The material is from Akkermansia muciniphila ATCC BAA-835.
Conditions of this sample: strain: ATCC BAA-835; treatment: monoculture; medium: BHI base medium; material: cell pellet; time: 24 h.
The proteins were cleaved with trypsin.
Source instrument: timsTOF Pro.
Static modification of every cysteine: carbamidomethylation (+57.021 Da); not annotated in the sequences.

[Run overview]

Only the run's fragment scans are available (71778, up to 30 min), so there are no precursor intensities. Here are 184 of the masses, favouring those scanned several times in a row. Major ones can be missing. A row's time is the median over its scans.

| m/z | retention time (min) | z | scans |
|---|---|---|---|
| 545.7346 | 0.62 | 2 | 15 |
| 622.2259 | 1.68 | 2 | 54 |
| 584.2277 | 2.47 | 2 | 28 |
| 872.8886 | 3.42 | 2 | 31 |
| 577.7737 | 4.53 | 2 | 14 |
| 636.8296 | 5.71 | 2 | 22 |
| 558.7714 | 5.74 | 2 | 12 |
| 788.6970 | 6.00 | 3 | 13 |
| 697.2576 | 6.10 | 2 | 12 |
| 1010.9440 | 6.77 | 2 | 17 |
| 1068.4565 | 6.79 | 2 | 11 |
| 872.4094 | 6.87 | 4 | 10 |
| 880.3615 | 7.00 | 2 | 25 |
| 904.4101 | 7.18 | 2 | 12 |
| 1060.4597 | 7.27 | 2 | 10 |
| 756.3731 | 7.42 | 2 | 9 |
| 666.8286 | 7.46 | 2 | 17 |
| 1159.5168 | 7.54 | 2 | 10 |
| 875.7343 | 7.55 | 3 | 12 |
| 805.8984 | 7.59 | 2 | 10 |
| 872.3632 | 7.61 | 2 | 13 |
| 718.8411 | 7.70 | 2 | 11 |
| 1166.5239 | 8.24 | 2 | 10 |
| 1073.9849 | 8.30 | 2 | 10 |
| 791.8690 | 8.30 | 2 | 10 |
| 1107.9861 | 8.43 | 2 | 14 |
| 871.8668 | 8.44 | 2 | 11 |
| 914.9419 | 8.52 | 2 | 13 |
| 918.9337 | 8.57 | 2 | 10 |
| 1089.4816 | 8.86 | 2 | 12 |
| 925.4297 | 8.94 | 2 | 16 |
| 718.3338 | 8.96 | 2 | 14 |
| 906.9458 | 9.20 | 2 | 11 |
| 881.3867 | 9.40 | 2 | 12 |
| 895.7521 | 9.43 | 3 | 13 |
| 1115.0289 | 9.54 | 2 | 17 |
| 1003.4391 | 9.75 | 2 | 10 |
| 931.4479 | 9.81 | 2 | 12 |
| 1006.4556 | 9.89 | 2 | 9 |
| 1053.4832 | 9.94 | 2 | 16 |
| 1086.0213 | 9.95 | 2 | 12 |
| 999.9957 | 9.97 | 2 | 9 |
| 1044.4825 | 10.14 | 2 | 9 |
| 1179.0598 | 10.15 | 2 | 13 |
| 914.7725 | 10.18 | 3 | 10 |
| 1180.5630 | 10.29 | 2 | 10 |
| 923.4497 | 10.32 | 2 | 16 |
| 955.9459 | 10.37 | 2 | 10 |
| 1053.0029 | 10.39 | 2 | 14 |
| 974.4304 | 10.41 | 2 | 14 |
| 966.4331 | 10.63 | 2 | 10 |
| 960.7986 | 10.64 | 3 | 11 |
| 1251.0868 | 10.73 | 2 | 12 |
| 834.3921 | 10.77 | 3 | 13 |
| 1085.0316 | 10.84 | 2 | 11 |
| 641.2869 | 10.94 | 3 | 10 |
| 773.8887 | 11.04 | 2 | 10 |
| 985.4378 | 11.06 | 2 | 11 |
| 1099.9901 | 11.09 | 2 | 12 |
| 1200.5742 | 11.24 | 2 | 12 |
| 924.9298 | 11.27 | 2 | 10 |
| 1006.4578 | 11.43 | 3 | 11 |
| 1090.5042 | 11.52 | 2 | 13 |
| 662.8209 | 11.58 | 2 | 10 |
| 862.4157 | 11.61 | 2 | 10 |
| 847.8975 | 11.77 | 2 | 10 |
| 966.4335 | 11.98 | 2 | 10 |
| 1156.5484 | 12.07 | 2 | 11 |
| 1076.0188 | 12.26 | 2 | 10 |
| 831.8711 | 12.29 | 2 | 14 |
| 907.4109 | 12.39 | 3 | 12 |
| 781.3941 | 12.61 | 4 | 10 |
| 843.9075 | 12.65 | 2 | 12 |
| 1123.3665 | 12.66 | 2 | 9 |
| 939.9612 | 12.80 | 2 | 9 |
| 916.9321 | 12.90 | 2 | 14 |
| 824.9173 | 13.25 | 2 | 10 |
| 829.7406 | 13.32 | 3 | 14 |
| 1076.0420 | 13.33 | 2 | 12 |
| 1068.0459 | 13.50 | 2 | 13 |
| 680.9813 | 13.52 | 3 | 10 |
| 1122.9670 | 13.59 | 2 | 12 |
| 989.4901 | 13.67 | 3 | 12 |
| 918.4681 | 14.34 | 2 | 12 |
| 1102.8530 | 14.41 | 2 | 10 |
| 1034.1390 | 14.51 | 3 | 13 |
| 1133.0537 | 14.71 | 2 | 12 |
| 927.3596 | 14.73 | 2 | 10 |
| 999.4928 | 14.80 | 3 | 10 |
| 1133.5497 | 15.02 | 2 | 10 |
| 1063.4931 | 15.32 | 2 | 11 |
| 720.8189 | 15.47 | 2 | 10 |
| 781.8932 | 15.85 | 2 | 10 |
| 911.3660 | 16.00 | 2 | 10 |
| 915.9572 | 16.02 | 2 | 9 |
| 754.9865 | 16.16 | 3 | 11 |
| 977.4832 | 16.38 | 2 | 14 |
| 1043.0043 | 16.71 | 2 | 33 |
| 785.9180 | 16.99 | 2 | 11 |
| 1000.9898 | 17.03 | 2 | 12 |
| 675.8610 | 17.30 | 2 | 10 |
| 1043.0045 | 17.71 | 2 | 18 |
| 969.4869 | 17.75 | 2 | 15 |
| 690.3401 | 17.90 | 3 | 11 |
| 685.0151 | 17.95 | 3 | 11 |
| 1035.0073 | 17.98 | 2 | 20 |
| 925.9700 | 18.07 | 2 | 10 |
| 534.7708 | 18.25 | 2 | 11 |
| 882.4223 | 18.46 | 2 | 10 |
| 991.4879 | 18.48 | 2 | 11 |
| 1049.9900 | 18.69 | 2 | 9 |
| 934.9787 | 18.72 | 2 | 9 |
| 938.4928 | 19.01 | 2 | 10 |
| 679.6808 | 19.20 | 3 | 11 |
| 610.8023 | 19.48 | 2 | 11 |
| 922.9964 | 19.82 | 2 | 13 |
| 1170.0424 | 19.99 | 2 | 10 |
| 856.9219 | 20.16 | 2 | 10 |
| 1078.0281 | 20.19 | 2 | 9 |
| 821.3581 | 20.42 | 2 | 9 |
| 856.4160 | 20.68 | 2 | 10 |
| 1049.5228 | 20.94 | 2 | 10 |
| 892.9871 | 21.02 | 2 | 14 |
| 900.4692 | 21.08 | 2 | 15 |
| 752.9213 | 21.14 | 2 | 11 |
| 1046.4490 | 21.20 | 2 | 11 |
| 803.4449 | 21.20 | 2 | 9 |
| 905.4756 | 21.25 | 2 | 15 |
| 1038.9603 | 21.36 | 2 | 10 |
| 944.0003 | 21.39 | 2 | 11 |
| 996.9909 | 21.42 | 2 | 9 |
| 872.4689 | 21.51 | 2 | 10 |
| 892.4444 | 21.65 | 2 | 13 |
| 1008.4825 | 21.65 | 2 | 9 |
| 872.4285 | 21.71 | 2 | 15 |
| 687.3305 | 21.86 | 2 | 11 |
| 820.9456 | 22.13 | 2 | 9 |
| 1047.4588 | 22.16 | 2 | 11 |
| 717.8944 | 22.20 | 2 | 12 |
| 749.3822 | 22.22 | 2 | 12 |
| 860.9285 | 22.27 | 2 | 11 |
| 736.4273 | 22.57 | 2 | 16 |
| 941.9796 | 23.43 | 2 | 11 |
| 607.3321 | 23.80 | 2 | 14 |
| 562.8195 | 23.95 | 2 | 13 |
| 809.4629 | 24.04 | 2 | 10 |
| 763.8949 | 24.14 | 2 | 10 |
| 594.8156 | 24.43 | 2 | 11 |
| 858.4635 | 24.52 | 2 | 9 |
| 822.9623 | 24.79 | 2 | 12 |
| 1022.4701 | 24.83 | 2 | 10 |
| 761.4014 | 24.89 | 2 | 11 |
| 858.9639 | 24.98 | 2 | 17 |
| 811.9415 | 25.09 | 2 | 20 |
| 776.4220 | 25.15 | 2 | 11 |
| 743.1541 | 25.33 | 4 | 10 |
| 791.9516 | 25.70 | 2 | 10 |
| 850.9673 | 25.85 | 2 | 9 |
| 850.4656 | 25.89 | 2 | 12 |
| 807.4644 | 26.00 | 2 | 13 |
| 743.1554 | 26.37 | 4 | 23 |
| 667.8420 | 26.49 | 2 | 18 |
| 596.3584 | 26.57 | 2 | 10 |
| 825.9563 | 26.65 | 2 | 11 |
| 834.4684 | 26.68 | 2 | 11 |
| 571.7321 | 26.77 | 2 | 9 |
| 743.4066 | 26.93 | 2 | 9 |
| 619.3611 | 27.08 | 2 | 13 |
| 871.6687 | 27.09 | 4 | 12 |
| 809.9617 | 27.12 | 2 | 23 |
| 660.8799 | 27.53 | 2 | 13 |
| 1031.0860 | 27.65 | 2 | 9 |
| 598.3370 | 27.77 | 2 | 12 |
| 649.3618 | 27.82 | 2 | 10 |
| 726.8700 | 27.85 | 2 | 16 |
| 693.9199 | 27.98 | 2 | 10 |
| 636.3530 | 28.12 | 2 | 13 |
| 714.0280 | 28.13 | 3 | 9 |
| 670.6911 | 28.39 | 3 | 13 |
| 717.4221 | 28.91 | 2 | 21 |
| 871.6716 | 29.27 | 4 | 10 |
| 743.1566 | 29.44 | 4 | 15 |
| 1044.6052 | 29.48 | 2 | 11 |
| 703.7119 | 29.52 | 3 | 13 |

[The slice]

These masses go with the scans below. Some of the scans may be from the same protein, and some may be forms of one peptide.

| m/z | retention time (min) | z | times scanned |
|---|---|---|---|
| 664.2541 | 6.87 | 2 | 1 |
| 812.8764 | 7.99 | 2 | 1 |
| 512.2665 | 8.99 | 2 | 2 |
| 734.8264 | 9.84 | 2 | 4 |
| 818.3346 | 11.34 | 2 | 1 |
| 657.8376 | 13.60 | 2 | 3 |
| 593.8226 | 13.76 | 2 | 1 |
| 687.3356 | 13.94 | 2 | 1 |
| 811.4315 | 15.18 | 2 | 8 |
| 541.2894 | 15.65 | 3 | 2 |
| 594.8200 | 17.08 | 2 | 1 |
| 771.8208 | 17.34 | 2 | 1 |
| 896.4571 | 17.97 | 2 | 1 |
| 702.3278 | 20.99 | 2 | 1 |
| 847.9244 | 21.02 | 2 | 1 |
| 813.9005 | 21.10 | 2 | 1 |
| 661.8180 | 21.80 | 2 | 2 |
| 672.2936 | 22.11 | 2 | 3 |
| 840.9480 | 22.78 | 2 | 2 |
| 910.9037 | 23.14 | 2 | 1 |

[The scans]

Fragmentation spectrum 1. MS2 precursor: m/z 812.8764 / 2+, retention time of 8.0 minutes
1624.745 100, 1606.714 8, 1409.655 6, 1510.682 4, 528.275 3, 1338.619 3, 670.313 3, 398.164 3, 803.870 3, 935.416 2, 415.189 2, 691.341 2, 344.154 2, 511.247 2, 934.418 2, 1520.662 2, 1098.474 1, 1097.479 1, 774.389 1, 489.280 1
Best match: NTAGAIYCGNNEGKR (99%)
Assigned peaks:
489.280 y4
774.389 y7
934.418 y8
1097.479 y9
1338.619 y12
1409.655 y13
1510.682 y14
344.154 b4
415.189 b5
528.275 b6
691.341 b7
398.164 b5-NH3
511.247 b6-NH3
803.870 parent-H2O 2+
1624.745 parent
1098.474 y9 iso1

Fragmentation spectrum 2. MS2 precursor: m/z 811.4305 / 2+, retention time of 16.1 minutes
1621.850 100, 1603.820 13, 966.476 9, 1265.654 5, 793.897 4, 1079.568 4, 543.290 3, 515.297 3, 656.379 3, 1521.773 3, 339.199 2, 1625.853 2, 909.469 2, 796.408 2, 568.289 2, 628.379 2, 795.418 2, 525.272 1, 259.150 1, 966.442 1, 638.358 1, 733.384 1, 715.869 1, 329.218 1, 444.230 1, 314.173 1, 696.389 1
Best match: VGTVWLGNGGLAANHR (90%)
Assigned peaks:
568.289 y5
795.418 y8
909.469 y9
966.476 y10
1079.568 y11
1265.654 y12
733.384 y14 2+
543.290 b5
656.379 b6
339.199 b4-H2O
525.272 b5-H2O
638.358 b6-H2O
715.869 b15-NH3 2+
515.297 a5
628.379 a6
1621.850 parent

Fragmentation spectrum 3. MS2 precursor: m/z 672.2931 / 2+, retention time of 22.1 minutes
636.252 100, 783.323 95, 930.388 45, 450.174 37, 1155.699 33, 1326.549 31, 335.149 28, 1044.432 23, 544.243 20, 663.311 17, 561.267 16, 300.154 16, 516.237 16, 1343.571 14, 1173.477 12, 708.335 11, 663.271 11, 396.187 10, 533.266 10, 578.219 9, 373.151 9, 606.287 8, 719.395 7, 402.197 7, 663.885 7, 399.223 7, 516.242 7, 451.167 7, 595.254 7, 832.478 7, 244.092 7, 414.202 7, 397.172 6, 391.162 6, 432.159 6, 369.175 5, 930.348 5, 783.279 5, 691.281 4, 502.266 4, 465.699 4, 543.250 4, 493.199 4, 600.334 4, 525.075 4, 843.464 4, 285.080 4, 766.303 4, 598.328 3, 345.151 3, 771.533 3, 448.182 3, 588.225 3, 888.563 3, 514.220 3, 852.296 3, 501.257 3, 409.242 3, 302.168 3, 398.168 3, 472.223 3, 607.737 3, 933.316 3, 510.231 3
Best match: GLENFFWDCR (99%)
Assigned peaks:
335.149 y2
450.174 y3
636.252 y4
783.323 y5
930.388 y6
465.699 y6 2+
1044.432 y7
1173.477 y8
300.154 b3
414.202 b4
561.267 b5
708.335 b6
432.159 y3-H2O
766.303 y5-NH3
396.187 b4-H2O
397.172 b4-NH3
543.250 b5-H2O
544.243 b5-NH3
244.092 internal-EN
373.151 internal-ENF-H2O
391.162 internal-ENF
Probable co-eluting peptide: STPLLLEVSGLSK [z=2] - b4 399.223, y7 719.395, y8 832.478, y11 1155.699

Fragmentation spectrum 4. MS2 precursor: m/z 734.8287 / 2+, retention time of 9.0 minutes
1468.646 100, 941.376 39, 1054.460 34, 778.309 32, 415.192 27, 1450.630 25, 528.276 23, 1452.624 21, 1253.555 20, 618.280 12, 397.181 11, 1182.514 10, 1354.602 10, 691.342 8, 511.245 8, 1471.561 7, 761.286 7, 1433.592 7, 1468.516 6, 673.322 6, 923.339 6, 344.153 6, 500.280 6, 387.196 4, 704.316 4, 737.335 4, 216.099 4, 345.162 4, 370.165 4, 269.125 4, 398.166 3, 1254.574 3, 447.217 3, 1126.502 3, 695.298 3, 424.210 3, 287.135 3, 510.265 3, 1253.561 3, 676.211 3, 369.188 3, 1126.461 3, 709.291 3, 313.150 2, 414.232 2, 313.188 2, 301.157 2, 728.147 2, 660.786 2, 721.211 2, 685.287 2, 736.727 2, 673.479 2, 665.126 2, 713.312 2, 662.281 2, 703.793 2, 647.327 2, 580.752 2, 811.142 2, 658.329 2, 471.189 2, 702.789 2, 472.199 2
Relative to scan 1, the neutral mass is about 156.10 Da lighter. Shared peaks include scan 1's b4, b5, b6 and b7. Moved by the same mass: that scan's y7 to 618.280 (y6 here), y8 to 778.309 (y7 here), y9 to 941.376 (y8 here), y12 to 1182.514 (y11 here), y13 to 1253.555 (y12 here).
Best match: NTAGAIYCGNNEGK (99%)
Assigned peaks:
447.217 y4
618.280 y6
778.309 y7
941.376 y8
471.189 y8 2+
1054.460 y9
1182.514 y11
1253.555 y12
1354.602 y13
216.099 b2
287.135 b3
344.153 b4
415.192 b5
528.276 b6
691.342 b7
761.286 y7-NH3
269.125 b3-H2O
397.181 b5-H2O
398.166 b5-NH3
510.265 b6-H2O
511.245 b6-NH3
673.322 b7-H2O
387.196 a5
500.280 a6
1468.646 parent
313.188 internal-AGAI

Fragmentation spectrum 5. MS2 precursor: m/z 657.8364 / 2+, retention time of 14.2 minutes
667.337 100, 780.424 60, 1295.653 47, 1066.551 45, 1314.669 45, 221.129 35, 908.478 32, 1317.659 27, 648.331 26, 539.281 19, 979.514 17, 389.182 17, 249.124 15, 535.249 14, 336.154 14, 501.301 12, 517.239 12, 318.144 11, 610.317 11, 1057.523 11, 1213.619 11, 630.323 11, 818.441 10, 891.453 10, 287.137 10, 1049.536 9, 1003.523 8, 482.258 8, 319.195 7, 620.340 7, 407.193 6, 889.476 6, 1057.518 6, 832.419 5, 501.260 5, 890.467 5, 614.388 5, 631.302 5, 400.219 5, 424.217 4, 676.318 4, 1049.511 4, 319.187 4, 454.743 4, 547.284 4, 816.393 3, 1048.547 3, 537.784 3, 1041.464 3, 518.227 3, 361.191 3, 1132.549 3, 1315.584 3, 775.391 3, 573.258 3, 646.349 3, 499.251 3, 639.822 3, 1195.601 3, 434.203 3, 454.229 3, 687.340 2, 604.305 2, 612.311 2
Best match: TFSAQLGAGYATK (99%)
Assigned peaks:
319.195 y3
482.258 y4
539.281 y5
610.317 y6
667.337 y7
780.424 y8
908.478 y9
454.743 y9 2+
979.514 y10
1066.551 y11
1213.619 y12
249.124 b2
336.154 b3
407.193 b4
535.249 b5
648.331 b6
890.467 y9-H2O
891.453 y9-NH3
1048.547 y11-H2O
1049.536 y11-NH3
1195.601 y12-H2O
318.144 b3-H2O
389.182 b4-H2O
517.239 b5-H2O
518.227 b5-NH3
630.323 b6-H2O
631.302 b6-NH3
687.340 b7-H2O
816.393 b9-NH3
1049.511 b11-H2O
221.129 a2
620.340 a6
1314.669 parent
400.219 internal-SAQL
434.203 internal-FSAQ

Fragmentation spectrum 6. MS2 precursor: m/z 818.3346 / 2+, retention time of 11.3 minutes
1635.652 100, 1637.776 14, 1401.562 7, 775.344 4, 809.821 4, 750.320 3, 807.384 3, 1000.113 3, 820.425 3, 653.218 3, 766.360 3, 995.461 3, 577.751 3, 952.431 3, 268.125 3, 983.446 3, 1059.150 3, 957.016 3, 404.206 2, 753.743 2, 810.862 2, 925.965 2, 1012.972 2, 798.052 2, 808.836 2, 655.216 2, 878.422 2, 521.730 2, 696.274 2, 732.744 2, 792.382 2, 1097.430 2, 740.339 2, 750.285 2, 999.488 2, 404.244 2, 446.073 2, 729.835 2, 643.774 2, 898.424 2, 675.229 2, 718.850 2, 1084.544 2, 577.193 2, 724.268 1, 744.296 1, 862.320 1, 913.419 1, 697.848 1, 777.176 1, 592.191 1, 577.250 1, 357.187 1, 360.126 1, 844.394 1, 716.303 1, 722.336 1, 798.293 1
Best match: FSN[Deamidated]GMDAHGEWNNR (60%)
Assigned peaks:
775.344 y6
983.446 y8
643.774 y11 2+
1401.562 y12
653.218 b6
724.268 b7
809.821 parent-NH3 2+

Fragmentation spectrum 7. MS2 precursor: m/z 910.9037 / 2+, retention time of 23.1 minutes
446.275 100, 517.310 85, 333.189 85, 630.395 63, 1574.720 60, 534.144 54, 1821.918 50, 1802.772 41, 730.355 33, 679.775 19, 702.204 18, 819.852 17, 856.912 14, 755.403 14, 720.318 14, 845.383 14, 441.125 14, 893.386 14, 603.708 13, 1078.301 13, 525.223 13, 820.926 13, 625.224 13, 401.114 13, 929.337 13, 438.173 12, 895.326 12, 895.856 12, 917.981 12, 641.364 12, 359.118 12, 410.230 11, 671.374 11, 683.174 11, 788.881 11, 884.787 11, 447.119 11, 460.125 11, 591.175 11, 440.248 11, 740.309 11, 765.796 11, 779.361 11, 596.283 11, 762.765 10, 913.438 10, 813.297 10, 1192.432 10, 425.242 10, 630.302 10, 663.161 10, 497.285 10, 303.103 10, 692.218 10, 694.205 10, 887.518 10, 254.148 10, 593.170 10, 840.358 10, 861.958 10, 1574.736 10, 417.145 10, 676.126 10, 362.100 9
Best match: DMDGDGEDDQLLAIWK (99%)
Assigned peaks:
333.189 y2
446.275 y3
517.310 y4
630.395 y5
730.355 y13 2+
1574.736 y14
362.100 b3
534.144 b5
591.175 b6
779.361 y14-NH3 2+
401.114 b4-H2O
702.204 b7-H2O
359.118 internal-DDQ

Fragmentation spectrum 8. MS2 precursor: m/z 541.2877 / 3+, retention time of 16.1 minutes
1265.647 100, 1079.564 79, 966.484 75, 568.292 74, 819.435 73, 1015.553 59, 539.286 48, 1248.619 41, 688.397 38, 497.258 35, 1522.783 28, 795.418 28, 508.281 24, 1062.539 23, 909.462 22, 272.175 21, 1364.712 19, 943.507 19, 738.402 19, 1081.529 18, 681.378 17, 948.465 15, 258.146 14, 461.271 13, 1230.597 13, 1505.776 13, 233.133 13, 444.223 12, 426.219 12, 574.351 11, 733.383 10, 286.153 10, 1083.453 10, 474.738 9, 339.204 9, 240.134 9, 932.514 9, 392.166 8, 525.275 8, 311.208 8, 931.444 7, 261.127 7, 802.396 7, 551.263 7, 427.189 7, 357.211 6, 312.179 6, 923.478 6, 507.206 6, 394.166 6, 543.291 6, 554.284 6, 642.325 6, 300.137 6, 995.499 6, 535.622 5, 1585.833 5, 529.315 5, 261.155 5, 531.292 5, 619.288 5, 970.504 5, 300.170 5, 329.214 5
Same neutral mass as scan 2, in a different charge state and at about the same time. Shared peaks include that scan's b5, y5, y8, y9, y10, y11, y12 and y14 2+.
Best match: VGTVWLGNGGLAANHR (99%)
Assigned peaks:
312.179 y2
426.219 y3
497.258 y4
568.292 y5
681.378 y6
738.402 y7
795.418 y8
909.462 y9
966.484 y10
1079.564 y11
1265.647 y12
1364.712 y13
733.383 y14 2+
1522.783 y15
258.146 b3
357.211 b4
543.291 b5
551.263 y5-NH3
1062.539 y11-NH3
1248.619 y12-NH3
240.134 b3-H2O
339.204 b4-H2O
525.275 b5-H2O
923.478 b10-H2O
272.175 internal-WL-CO
286.153 internal-VW
300.170 internal-WL
444.223 internal-GTVW

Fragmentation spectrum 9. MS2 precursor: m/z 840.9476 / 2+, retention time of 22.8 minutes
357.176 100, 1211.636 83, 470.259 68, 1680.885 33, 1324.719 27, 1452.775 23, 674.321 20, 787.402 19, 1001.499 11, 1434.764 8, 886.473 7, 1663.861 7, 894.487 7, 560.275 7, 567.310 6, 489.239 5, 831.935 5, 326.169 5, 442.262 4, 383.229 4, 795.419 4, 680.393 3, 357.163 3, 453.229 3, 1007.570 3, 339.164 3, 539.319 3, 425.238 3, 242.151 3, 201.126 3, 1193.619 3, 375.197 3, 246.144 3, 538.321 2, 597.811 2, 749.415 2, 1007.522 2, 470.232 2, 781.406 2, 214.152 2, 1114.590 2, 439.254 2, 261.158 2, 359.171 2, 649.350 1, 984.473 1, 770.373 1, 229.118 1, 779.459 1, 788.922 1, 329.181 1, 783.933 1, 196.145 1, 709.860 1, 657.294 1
Best match: DIQLPLDVLNANNGGK (99%)
Assigned peaks:
261.158 y3
375.197 y4
489.239 y5
560.275 y6
674.321 y7
787.402 y8
886.473 y9
1001.499 y10
1114.590 y11
1211.636 y12
1324.719 y13
1452.775 y14
229.118 b2
357.176 b3
470.259 b4
567.310 b5
680.393 b6
795.419 b7
894.487 b8
1007.570 b9
657.294 y7-NH3
770.373 y8-NH3
984.473 y10-NH3
1193.619 y12-H2O
597.811 y12-NH3 2+
1434.764 y14-H2O
339.164 b3-H2O
453.229 b4-NH3
201.126 a2
329.181 a3
442.262 a4
539.319 a5
831.935 parent-H2O 2+
1680.885 parent
214.152 internal-IQ-CO
242.151 internal-IQ
326.169 internal-PLD
425.238 internal-PLDV
439.254 internal-LPLD
538.321 internal-PLDVL

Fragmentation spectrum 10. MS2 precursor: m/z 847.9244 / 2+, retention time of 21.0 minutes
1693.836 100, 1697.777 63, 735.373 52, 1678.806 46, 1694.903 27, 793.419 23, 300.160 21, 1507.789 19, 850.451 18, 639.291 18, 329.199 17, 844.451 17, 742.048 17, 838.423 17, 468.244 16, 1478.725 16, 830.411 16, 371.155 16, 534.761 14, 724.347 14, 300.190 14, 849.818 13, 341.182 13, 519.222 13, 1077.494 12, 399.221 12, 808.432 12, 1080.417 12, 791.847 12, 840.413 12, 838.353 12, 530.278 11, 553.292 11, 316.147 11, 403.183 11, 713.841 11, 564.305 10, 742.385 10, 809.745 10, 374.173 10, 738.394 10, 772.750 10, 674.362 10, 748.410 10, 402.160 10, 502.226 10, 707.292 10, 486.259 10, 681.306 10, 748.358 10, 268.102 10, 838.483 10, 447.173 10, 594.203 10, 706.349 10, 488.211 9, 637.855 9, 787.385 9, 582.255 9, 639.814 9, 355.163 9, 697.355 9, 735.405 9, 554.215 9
Best match: ADIVSFNNVGNIEFR (45%) / ADLVSFNNVGNIEFR (45%)
Assigned peaks for the first candidate:
564.305 y4
735.373 y6
300.160 b3
399.221 b4
486.259 b5
639.814 y11-H2O 2+
468.244 b5-H2O

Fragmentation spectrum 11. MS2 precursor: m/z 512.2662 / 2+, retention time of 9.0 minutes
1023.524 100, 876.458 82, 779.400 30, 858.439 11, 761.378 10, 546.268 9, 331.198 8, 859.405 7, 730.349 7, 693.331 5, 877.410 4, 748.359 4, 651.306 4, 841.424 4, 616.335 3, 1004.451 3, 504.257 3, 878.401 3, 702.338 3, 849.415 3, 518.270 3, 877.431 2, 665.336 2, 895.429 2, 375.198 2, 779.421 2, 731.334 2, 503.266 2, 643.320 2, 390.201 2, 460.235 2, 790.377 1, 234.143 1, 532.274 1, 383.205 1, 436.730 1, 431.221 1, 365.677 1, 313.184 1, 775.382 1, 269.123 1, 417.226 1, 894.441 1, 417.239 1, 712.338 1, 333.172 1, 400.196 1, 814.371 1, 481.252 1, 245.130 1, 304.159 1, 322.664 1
Best match: FPYREPSK (99%)
Assigned peaks:
234.143 y2
331.198 y3
460.235 y4
616.335 y5
779.400 y6
390.201 y6 2+
876.458 y7
245.130 b2
693.331 b5
790.377 b6
877.410 b7
313.184 y3-H2O
761.378 y6-H2O
858.439 y7-H2O
546.268 b4-H2O
859.405 b7-H2O
665.336 a5
849.415 a7
503.266 parent-H2O 2+
730.349 internal-PYREPS

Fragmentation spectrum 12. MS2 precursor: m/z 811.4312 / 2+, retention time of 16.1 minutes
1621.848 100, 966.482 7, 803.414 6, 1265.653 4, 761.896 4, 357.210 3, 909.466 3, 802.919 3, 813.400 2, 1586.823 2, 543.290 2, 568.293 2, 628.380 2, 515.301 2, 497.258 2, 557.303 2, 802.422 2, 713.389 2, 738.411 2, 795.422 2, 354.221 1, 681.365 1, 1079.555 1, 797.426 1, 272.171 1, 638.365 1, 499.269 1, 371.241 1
Same precursor as scan 2 and at about the same time. Shared peaks include scan 2's b5, y5, y8, y9, y10, y11 and y12.
Best match: VGTVWLGNGGLAANHR (99%)
Assigned peaks:
497.258 y4
568.293 y5
738.411 y7
795.422 y8
909.466 y9
966.482 y10
1079.555 y11
1265.653 y12
761.896 y15 2+
357.210 b4
543.290 b5
713.389 b7
638.365 b6-H2O
802.422 parent-H2O 2+
802.919 parent-NH3 2+
1621.848 parent

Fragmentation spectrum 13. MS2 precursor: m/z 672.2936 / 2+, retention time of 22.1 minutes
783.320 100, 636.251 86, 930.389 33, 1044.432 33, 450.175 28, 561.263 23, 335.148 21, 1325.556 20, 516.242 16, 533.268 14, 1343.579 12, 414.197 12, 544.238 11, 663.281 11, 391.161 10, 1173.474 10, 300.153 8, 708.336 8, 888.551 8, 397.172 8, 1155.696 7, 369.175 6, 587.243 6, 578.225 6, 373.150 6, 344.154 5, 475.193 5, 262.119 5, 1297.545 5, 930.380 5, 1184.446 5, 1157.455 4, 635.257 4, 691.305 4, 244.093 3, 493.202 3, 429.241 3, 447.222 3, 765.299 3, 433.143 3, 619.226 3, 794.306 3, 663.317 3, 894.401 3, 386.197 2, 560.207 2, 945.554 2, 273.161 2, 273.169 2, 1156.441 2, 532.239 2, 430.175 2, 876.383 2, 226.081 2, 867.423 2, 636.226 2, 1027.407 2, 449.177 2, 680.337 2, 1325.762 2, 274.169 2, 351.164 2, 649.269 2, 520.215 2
Same precursor as scan 3 and at about the same time. Shared peaks include scan 3's b6, y2, y3, y4, y5, y6, y7 and y8.
Best match: GLENFFWDCR (99%)
Assigned peaks:
335.148 y2
450.175 y3
636.251 y4
783.320 y5
930.389 y6
1044.432 y7
1173.474 y8
587.243 y8 2+
300.153 b3
414.197 b4
561.263 b5
708.336 b6
433.143 y3-NH3
619.226 y4-NH3
1027.407 y7-NH3
1156.441 y8-NH3
397.172 b4-NH3
544.238 b5-NH3
691.305 b6-NH3
533.268 a5
680.337 a6
663.281 parent-H2O 2+
1343.579 parent
226.081 internal-EN-H2O
244.093 internal-EN
262.119 internal-NF
373.150 internal-ENF-H2O
391.161 internal-ENF
449.177 internal-FWD

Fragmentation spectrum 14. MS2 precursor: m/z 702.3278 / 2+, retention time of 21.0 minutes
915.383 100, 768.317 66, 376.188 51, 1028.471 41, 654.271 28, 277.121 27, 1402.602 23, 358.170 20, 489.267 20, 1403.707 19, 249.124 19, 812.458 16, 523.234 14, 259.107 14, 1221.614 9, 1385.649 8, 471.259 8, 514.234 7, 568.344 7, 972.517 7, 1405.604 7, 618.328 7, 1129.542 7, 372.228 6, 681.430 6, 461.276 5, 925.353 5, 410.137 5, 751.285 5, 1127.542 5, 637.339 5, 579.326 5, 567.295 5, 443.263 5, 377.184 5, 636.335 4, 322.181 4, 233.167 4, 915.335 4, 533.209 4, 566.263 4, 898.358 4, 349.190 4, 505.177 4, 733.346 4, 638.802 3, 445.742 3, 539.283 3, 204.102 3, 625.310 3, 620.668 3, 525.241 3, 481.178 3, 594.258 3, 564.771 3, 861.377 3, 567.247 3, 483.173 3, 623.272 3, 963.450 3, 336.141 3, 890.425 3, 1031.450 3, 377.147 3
Best match: EFVIFNMDSSSK (99%)
Assigned peaks:
523.234 y5
654.271 y6
768.317 y7
915.383 y8
1028.471 y9
1127.542 y10
277.121 b2
376.188 b3
489.267 b4
636.335 b5
751.285 y7-NH3
898.358 y8-NH3
259.107 b2-H2O
358.170 b3-H2O
471.259 b4-H2O
618.328 b5-H2O
733.346 b6-NH3
249.124 a2
461.276 a4

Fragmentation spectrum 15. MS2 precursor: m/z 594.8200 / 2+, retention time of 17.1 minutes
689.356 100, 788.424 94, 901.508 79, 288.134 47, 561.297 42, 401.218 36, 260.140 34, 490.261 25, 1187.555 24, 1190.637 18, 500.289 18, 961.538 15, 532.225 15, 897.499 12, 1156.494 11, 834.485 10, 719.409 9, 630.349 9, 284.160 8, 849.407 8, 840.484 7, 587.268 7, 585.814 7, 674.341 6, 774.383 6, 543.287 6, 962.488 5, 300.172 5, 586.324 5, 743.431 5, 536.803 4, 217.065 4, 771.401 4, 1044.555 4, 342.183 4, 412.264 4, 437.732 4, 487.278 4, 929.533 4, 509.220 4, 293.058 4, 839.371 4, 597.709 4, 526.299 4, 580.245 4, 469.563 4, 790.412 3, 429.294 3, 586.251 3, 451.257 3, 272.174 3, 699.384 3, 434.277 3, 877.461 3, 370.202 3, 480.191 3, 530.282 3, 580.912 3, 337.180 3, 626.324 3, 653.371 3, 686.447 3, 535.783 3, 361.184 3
Best match: TWLVQAEVSR (99%)
Assigned peaks:
490.261 y4
561.297 y5
689.356 y6
788.424 y7
901.508 y8
451.257 y8 2+
288.134 b2
401.218 b3
500.289 b4
699.384 b6
543.287 y5-H2O
771.401 y7-NH3
535.783 y9-NH3 2+
260.140 a2
585.814 parent-H2O 2+
272.174 internal-WL-CO
300.172 internal-WL

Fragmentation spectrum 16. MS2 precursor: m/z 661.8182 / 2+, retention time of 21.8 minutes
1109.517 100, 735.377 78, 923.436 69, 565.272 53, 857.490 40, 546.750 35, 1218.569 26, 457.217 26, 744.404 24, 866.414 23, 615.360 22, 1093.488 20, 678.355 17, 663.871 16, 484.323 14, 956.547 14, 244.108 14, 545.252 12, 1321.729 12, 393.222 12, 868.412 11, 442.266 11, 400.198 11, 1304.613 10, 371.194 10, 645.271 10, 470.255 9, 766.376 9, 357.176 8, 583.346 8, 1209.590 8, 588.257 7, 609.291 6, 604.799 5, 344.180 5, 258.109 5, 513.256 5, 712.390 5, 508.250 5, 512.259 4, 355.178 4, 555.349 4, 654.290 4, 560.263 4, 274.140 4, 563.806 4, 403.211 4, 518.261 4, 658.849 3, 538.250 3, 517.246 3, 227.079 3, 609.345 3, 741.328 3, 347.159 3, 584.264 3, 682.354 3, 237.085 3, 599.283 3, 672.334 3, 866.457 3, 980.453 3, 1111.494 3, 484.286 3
Best match: NVWGMGLGDFAR (99%)
Assigned peaks:
393.222 y3
508.250 y4
565.272 y5
678.355 y6
735.377 y7
866.414 y8
923.436 y9
1109.517 y10
604.799 y11 2+
400.198 b3
457.217 b4
588.257 b5
645.271 b6
546.750 y10-NH3 2+
741.328 b7-NH3
560.263 a5
244.108 internal-WG

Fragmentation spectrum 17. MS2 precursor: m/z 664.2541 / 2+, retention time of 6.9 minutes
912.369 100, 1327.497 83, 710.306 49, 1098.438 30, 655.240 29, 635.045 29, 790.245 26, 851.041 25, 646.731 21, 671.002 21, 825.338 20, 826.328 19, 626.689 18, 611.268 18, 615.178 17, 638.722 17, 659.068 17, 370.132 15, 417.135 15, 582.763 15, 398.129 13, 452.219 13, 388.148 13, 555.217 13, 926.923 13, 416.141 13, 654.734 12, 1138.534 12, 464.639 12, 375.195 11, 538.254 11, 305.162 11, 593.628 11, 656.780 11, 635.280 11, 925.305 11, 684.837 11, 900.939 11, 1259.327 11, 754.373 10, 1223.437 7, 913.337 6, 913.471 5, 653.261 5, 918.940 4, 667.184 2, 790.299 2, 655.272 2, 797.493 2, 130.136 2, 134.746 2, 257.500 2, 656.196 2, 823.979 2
Best match: NDGESDGDYAER (99%)
Assigned peaks:
375.195 y3
538.254 y4
710.306 y6
825.338 y7
912.369 y8
1098.438 y10
416.141 b4
790.245 b8
635.280 y5-H2O
398.129 b4-H2O
388.148 a4
655.240 parent-H2O 2+
1327.497 parent

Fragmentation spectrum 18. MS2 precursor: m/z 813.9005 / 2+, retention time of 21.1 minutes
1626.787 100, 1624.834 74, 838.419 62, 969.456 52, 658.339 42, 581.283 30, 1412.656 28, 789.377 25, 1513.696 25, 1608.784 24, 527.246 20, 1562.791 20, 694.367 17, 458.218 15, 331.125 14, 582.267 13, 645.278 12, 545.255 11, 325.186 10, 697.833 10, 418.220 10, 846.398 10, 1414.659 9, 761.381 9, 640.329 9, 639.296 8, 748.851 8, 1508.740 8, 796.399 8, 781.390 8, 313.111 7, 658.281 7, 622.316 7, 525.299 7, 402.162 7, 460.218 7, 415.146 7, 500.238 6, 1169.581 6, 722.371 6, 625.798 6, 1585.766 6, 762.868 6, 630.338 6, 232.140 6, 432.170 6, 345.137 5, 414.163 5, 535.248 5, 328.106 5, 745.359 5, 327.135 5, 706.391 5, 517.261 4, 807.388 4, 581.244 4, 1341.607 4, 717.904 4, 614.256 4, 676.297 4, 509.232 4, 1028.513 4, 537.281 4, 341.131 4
Best match: ITQDSLMGSIYWGR (99%)
Assigned peaks:
232.140 y2
418.220 y3
581.283 y4
694.367 y5
781.390 y6
838.419 y7
969.456 y8
1169.581 y10
1412.656 y12
1513.696 y13
458.218 b4
545.255 b5
658.339 b6
789.377 b7
846.398 b8
697.833 y12-H2O 2+
748.851 y13-NH3 2+
325.186 b3-H2O
527.246 b5-H2O
640.329 b6-H2O
1028.513 b10-H2O
517.261 a5
761.381 a7
1626.787 parent
313.111 internal-QDS-H2O
331.125 internal-QDS
345.137 internal-TQD
432.170 internal-TQDS

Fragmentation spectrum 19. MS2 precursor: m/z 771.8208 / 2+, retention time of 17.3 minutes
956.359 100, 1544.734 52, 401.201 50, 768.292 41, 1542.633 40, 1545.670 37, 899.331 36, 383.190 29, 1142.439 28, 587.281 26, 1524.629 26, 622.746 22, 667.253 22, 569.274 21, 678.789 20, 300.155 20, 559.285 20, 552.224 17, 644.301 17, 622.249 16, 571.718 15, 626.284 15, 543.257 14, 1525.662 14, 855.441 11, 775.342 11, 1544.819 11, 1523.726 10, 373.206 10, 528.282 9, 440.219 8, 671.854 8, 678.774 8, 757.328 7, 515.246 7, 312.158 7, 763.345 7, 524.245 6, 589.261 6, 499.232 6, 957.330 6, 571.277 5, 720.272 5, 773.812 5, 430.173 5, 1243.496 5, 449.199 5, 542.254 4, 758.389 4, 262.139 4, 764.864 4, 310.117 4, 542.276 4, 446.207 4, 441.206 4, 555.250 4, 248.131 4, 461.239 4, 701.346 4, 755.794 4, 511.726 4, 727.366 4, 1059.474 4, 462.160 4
Best match: ADLTWGMTDNCMK (99%)
Assigned peaks:
552.224 y4
667.253 y5
768.292 y6
899.331 y7
956.359 y8
1142.439 y9
571.718 y9 2+
1243.496 y10
622.249 y10 2+
678.789 y11 2+
300.155 b3
401.201 b4
587.281 b5
644.301 b6
775.342 b7
383.190 b4-H2O
569.274 b5-H2O
626.284 b6-H2O
757.328 b7-H2O
373.206 a4
559.285 a5
1542.633 parent
622.746 y10 2+ iso1

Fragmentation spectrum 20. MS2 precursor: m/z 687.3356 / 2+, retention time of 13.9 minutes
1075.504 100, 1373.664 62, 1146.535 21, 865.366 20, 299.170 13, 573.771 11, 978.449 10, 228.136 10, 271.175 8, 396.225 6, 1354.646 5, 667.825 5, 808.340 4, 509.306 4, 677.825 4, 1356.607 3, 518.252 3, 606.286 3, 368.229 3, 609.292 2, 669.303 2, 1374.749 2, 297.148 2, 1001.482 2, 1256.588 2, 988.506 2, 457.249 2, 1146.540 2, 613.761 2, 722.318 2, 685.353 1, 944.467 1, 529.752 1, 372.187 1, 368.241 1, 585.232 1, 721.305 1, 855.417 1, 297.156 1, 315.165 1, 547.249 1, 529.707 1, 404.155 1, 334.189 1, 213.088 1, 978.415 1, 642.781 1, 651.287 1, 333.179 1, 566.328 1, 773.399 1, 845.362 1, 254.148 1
Best match: VGAAPIGSDSWEGK (99%)
Assigned peaks:
333.179 y3
606.286 y5
808.340 y7
865.366 y8
978.449 y9
1075.504 y10
1146.540 y11
573.771 y11 2+
609.292 y12 2+
228.136 b3
299.170 b4
396.225 b5
509.306 b6
566.328 b7
855.417 b10
315.165 y3-H2O
1256.588 y13-H2O
271.175 a4
368.229 a5
1373.664 parent
297.156 internal-GAAP

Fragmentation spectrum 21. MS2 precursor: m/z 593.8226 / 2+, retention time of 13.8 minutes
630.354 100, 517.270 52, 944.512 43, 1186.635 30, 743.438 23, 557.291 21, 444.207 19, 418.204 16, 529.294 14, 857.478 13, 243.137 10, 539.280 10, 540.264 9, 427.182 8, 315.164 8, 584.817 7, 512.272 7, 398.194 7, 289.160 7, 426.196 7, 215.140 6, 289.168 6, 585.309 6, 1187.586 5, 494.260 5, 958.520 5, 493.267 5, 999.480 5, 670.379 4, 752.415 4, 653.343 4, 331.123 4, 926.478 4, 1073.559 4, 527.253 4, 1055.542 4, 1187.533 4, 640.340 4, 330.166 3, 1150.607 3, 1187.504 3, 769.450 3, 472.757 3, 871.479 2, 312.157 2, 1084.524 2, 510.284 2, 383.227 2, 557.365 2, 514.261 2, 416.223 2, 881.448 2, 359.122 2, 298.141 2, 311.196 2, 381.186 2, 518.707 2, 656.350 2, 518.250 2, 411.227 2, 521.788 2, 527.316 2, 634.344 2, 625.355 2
Best match: LESNIIVEGGR (99%)
Assigned peaks:
289.160 y3
418.204 y4
517.270 y5
630.354 y6
743.438 y7
857.478 y8
944.512 y9
472.757 y9 2+
1073.559 y10
243.137 b2
330.166 b3
444.207 b4
557.291 b5
670.379 b6
769.450 b7
1055.542 y10-H2O
312.157 b3-H2O
426.196 b4-H2O
427.182 b4-NH3
539.280 b5-H2O
540.264 b5-NH3
653.343 b6-NH3
752.415 b7-NH3
881.448 b8-NH3
215.140 a2
529.294 a5
584.817 parent-H2O 2+
585.309 parent-NH3 2+
1186.635 parent
315.164 internal-SNI
331.123 internal-ESN

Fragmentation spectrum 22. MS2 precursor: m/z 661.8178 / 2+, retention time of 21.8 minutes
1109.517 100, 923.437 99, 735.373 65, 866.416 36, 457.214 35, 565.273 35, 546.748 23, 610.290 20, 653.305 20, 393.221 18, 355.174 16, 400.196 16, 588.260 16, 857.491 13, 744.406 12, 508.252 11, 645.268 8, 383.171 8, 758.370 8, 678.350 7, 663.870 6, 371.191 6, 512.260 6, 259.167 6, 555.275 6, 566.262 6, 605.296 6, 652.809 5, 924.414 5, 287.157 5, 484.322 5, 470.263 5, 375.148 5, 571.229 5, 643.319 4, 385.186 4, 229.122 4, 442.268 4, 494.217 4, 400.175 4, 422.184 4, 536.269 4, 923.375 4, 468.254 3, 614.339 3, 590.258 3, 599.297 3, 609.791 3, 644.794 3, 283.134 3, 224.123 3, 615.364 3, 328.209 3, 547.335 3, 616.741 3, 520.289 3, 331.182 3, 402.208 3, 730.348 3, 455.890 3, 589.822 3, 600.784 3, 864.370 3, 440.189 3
The same precursor as scan 16 and at about the same time. Shared peaks include that scan's y3, y4, y5, y6, y7, y8, y9 and y10.
Best match: NVWGMGLGDFAR (99%)
Assigned peaks:
393.221 y3
508.252 y4
565.273 y5
678.350 y6
735.373 y7
866.416 y8
923.437 y9
1109.517 y10
400.196 b3
457.214 b4
588.260 b5
758.370 b7
546.748 y10-NH3 2+
383.171 b3-NH3
440.189 b4-NH3
571.229 b5-NH3
652.809 parent-H2O 2+
653.305 parent-NH3 2+
375.148 internal-WGM

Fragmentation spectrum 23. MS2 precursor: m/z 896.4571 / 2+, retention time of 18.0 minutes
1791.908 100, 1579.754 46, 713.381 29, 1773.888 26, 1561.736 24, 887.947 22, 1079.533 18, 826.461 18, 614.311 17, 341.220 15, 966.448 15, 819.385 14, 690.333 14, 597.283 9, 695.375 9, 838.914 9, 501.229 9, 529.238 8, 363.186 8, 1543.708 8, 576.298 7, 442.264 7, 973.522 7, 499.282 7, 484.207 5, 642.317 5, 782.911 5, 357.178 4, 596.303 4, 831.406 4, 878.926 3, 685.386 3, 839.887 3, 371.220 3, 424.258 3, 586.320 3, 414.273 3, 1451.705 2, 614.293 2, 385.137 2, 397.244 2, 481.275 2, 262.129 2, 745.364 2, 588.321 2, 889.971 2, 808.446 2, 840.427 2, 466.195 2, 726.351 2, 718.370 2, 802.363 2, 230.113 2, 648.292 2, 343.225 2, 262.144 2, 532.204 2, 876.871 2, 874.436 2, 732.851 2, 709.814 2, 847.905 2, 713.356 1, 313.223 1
Best match: LVQTGDVLFENNVTDK (99%)
Assigned peaks:
262.144 y2
363.186 y3
576.298 y5
690.333 y6
819.385 y7
966.448 y8
1079.533 y9
1451.705 y13
726.351 y13 2+
1579.754 y14
341.220 b3
442.264 b4
499.282 b5
614.311 b6
713.381 b7
826.461 b8
973.522 b9
802.363 y7-NH3
1561.736 y14-H2O
831.406 y15-NH3 2+
424.258 b4-H2O
481.275 b5-H2O
596.303 b6-H2O
597.283 b6-NH3
695.375 b7-H2O
808.446 b8-H2O
313.223 a3
586.320 a6
685.386 a7
887.947 parent-NH3 2+
1791.908 parent
230.113 internal-QT

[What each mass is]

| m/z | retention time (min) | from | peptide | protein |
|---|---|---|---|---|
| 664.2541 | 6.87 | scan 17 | NDGESDGDYAER | Outer membrane autotransporter barrel domain protein (B2ULZ6) |
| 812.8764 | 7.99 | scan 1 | NTAGAIYCGNNEGKR | Outer membrane autotransporter barrel domain protein (B2ULZ6) |
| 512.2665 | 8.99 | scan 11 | FPYREPSK | Uncharacterized protein (B2UPN0) |
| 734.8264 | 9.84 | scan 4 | NTAGAIYCGNNEGK | Outer membrane autotransporter barrel domain protein (B2ULZ6) |
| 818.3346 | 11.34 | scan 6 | FSN[Deamidated]GMDAHGEWNNR (uncertain) | Outer membrane autotransporter barrel domain protein (B2ULZ6), if the peptide is right |
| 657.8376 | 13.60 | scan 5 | TFSAQLGAGYATK | Uncharacterized protein (B2UPN0) |
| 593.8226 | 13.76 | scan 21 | LESNIIVEGGR | Outer membrane autotransporter barrel domain protein (B2ULZ6) |
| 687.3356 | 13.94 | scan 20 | VGAAPIGSDSWEGK | Outer membrane autotransporter barrel domain protein (B2ULZ6) |
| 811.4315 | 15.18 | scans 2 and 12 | VGTVWLGNGGLAANHR | Uncharacterized protein (B2UPN0) |
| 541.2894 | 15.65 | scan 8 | VGTVWLGNGGLAANHR | Uncharacterized protein (B2UPN0) |
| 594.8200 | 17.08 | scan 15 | TWLVQAEVSR | Outer membrane autotransporter barrel domain protein (B2ULZ6) |
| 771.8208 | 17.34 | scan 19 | ADLTWGMTDNCMK | Outer membrane autotransporter barrel domain protein (B2ULZ6) |
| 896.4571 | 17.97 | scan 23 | LVQTGDVLFENNVTDK | Outer membrane autotransporter barrel domain protein (B2ULZ6) |
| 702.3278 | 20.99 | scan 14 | EFVIFNMDSSSK | Outer membrane autotransporter barrel domain protein (B2ULZ6) |
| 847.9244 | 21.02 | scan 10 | ADIVSFNNVGNIEFR (I or L uncertain) | Outer membrane autotransporter barrel domain protein (B2ULZ6) |
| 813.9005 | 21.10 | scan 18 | ITQDSLMGSIYWGR | Outer membrane autotransporter barrel domain protein (B2ULZ6) |
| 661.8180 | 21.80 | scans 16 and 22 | NVWGMGLGDFAR | Outer membrane autotransporter barrel domain protein (B2ULZ6) |
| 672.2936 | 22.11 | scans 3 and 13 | GLENFFWDCR | Uncharacterized protein (B2UPN0) |
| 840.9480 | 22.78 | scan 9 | DIQLPLDVLNANNGGK | Uncharacterized protein (B2UPN0) |
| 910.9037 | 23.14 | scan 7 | DMDGDGEDDQLLAIWK | Outer membrane autotransporter barrel domain protein (B2ULZ6) |

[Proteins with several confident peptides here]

- Scans 1, 4, 7, 10, 14, 15, 16, 17, 18, 19, 20, 21, 22 and 23: 13 peptides of Outer membrane autotransporter barrel domain protein (Amuc_1620, B2ULZ6). These scans cover residues 168-182, 344-374, 494-505, 514-524, 587-600, 666-677, 712-727, 780-791, 843-856, 870-882 and 899-908 of its 1054 residues. Scan 6 may belong here too.
- Scans 2, 3, 5, 8, 9, 11, 12 and 13: 5 peptides of Uncharacterized protein (Amuc_2099, B2UPN0). These scans cover residues 23-51, 175-184, 259-274 and 280-287 of its 304 residues.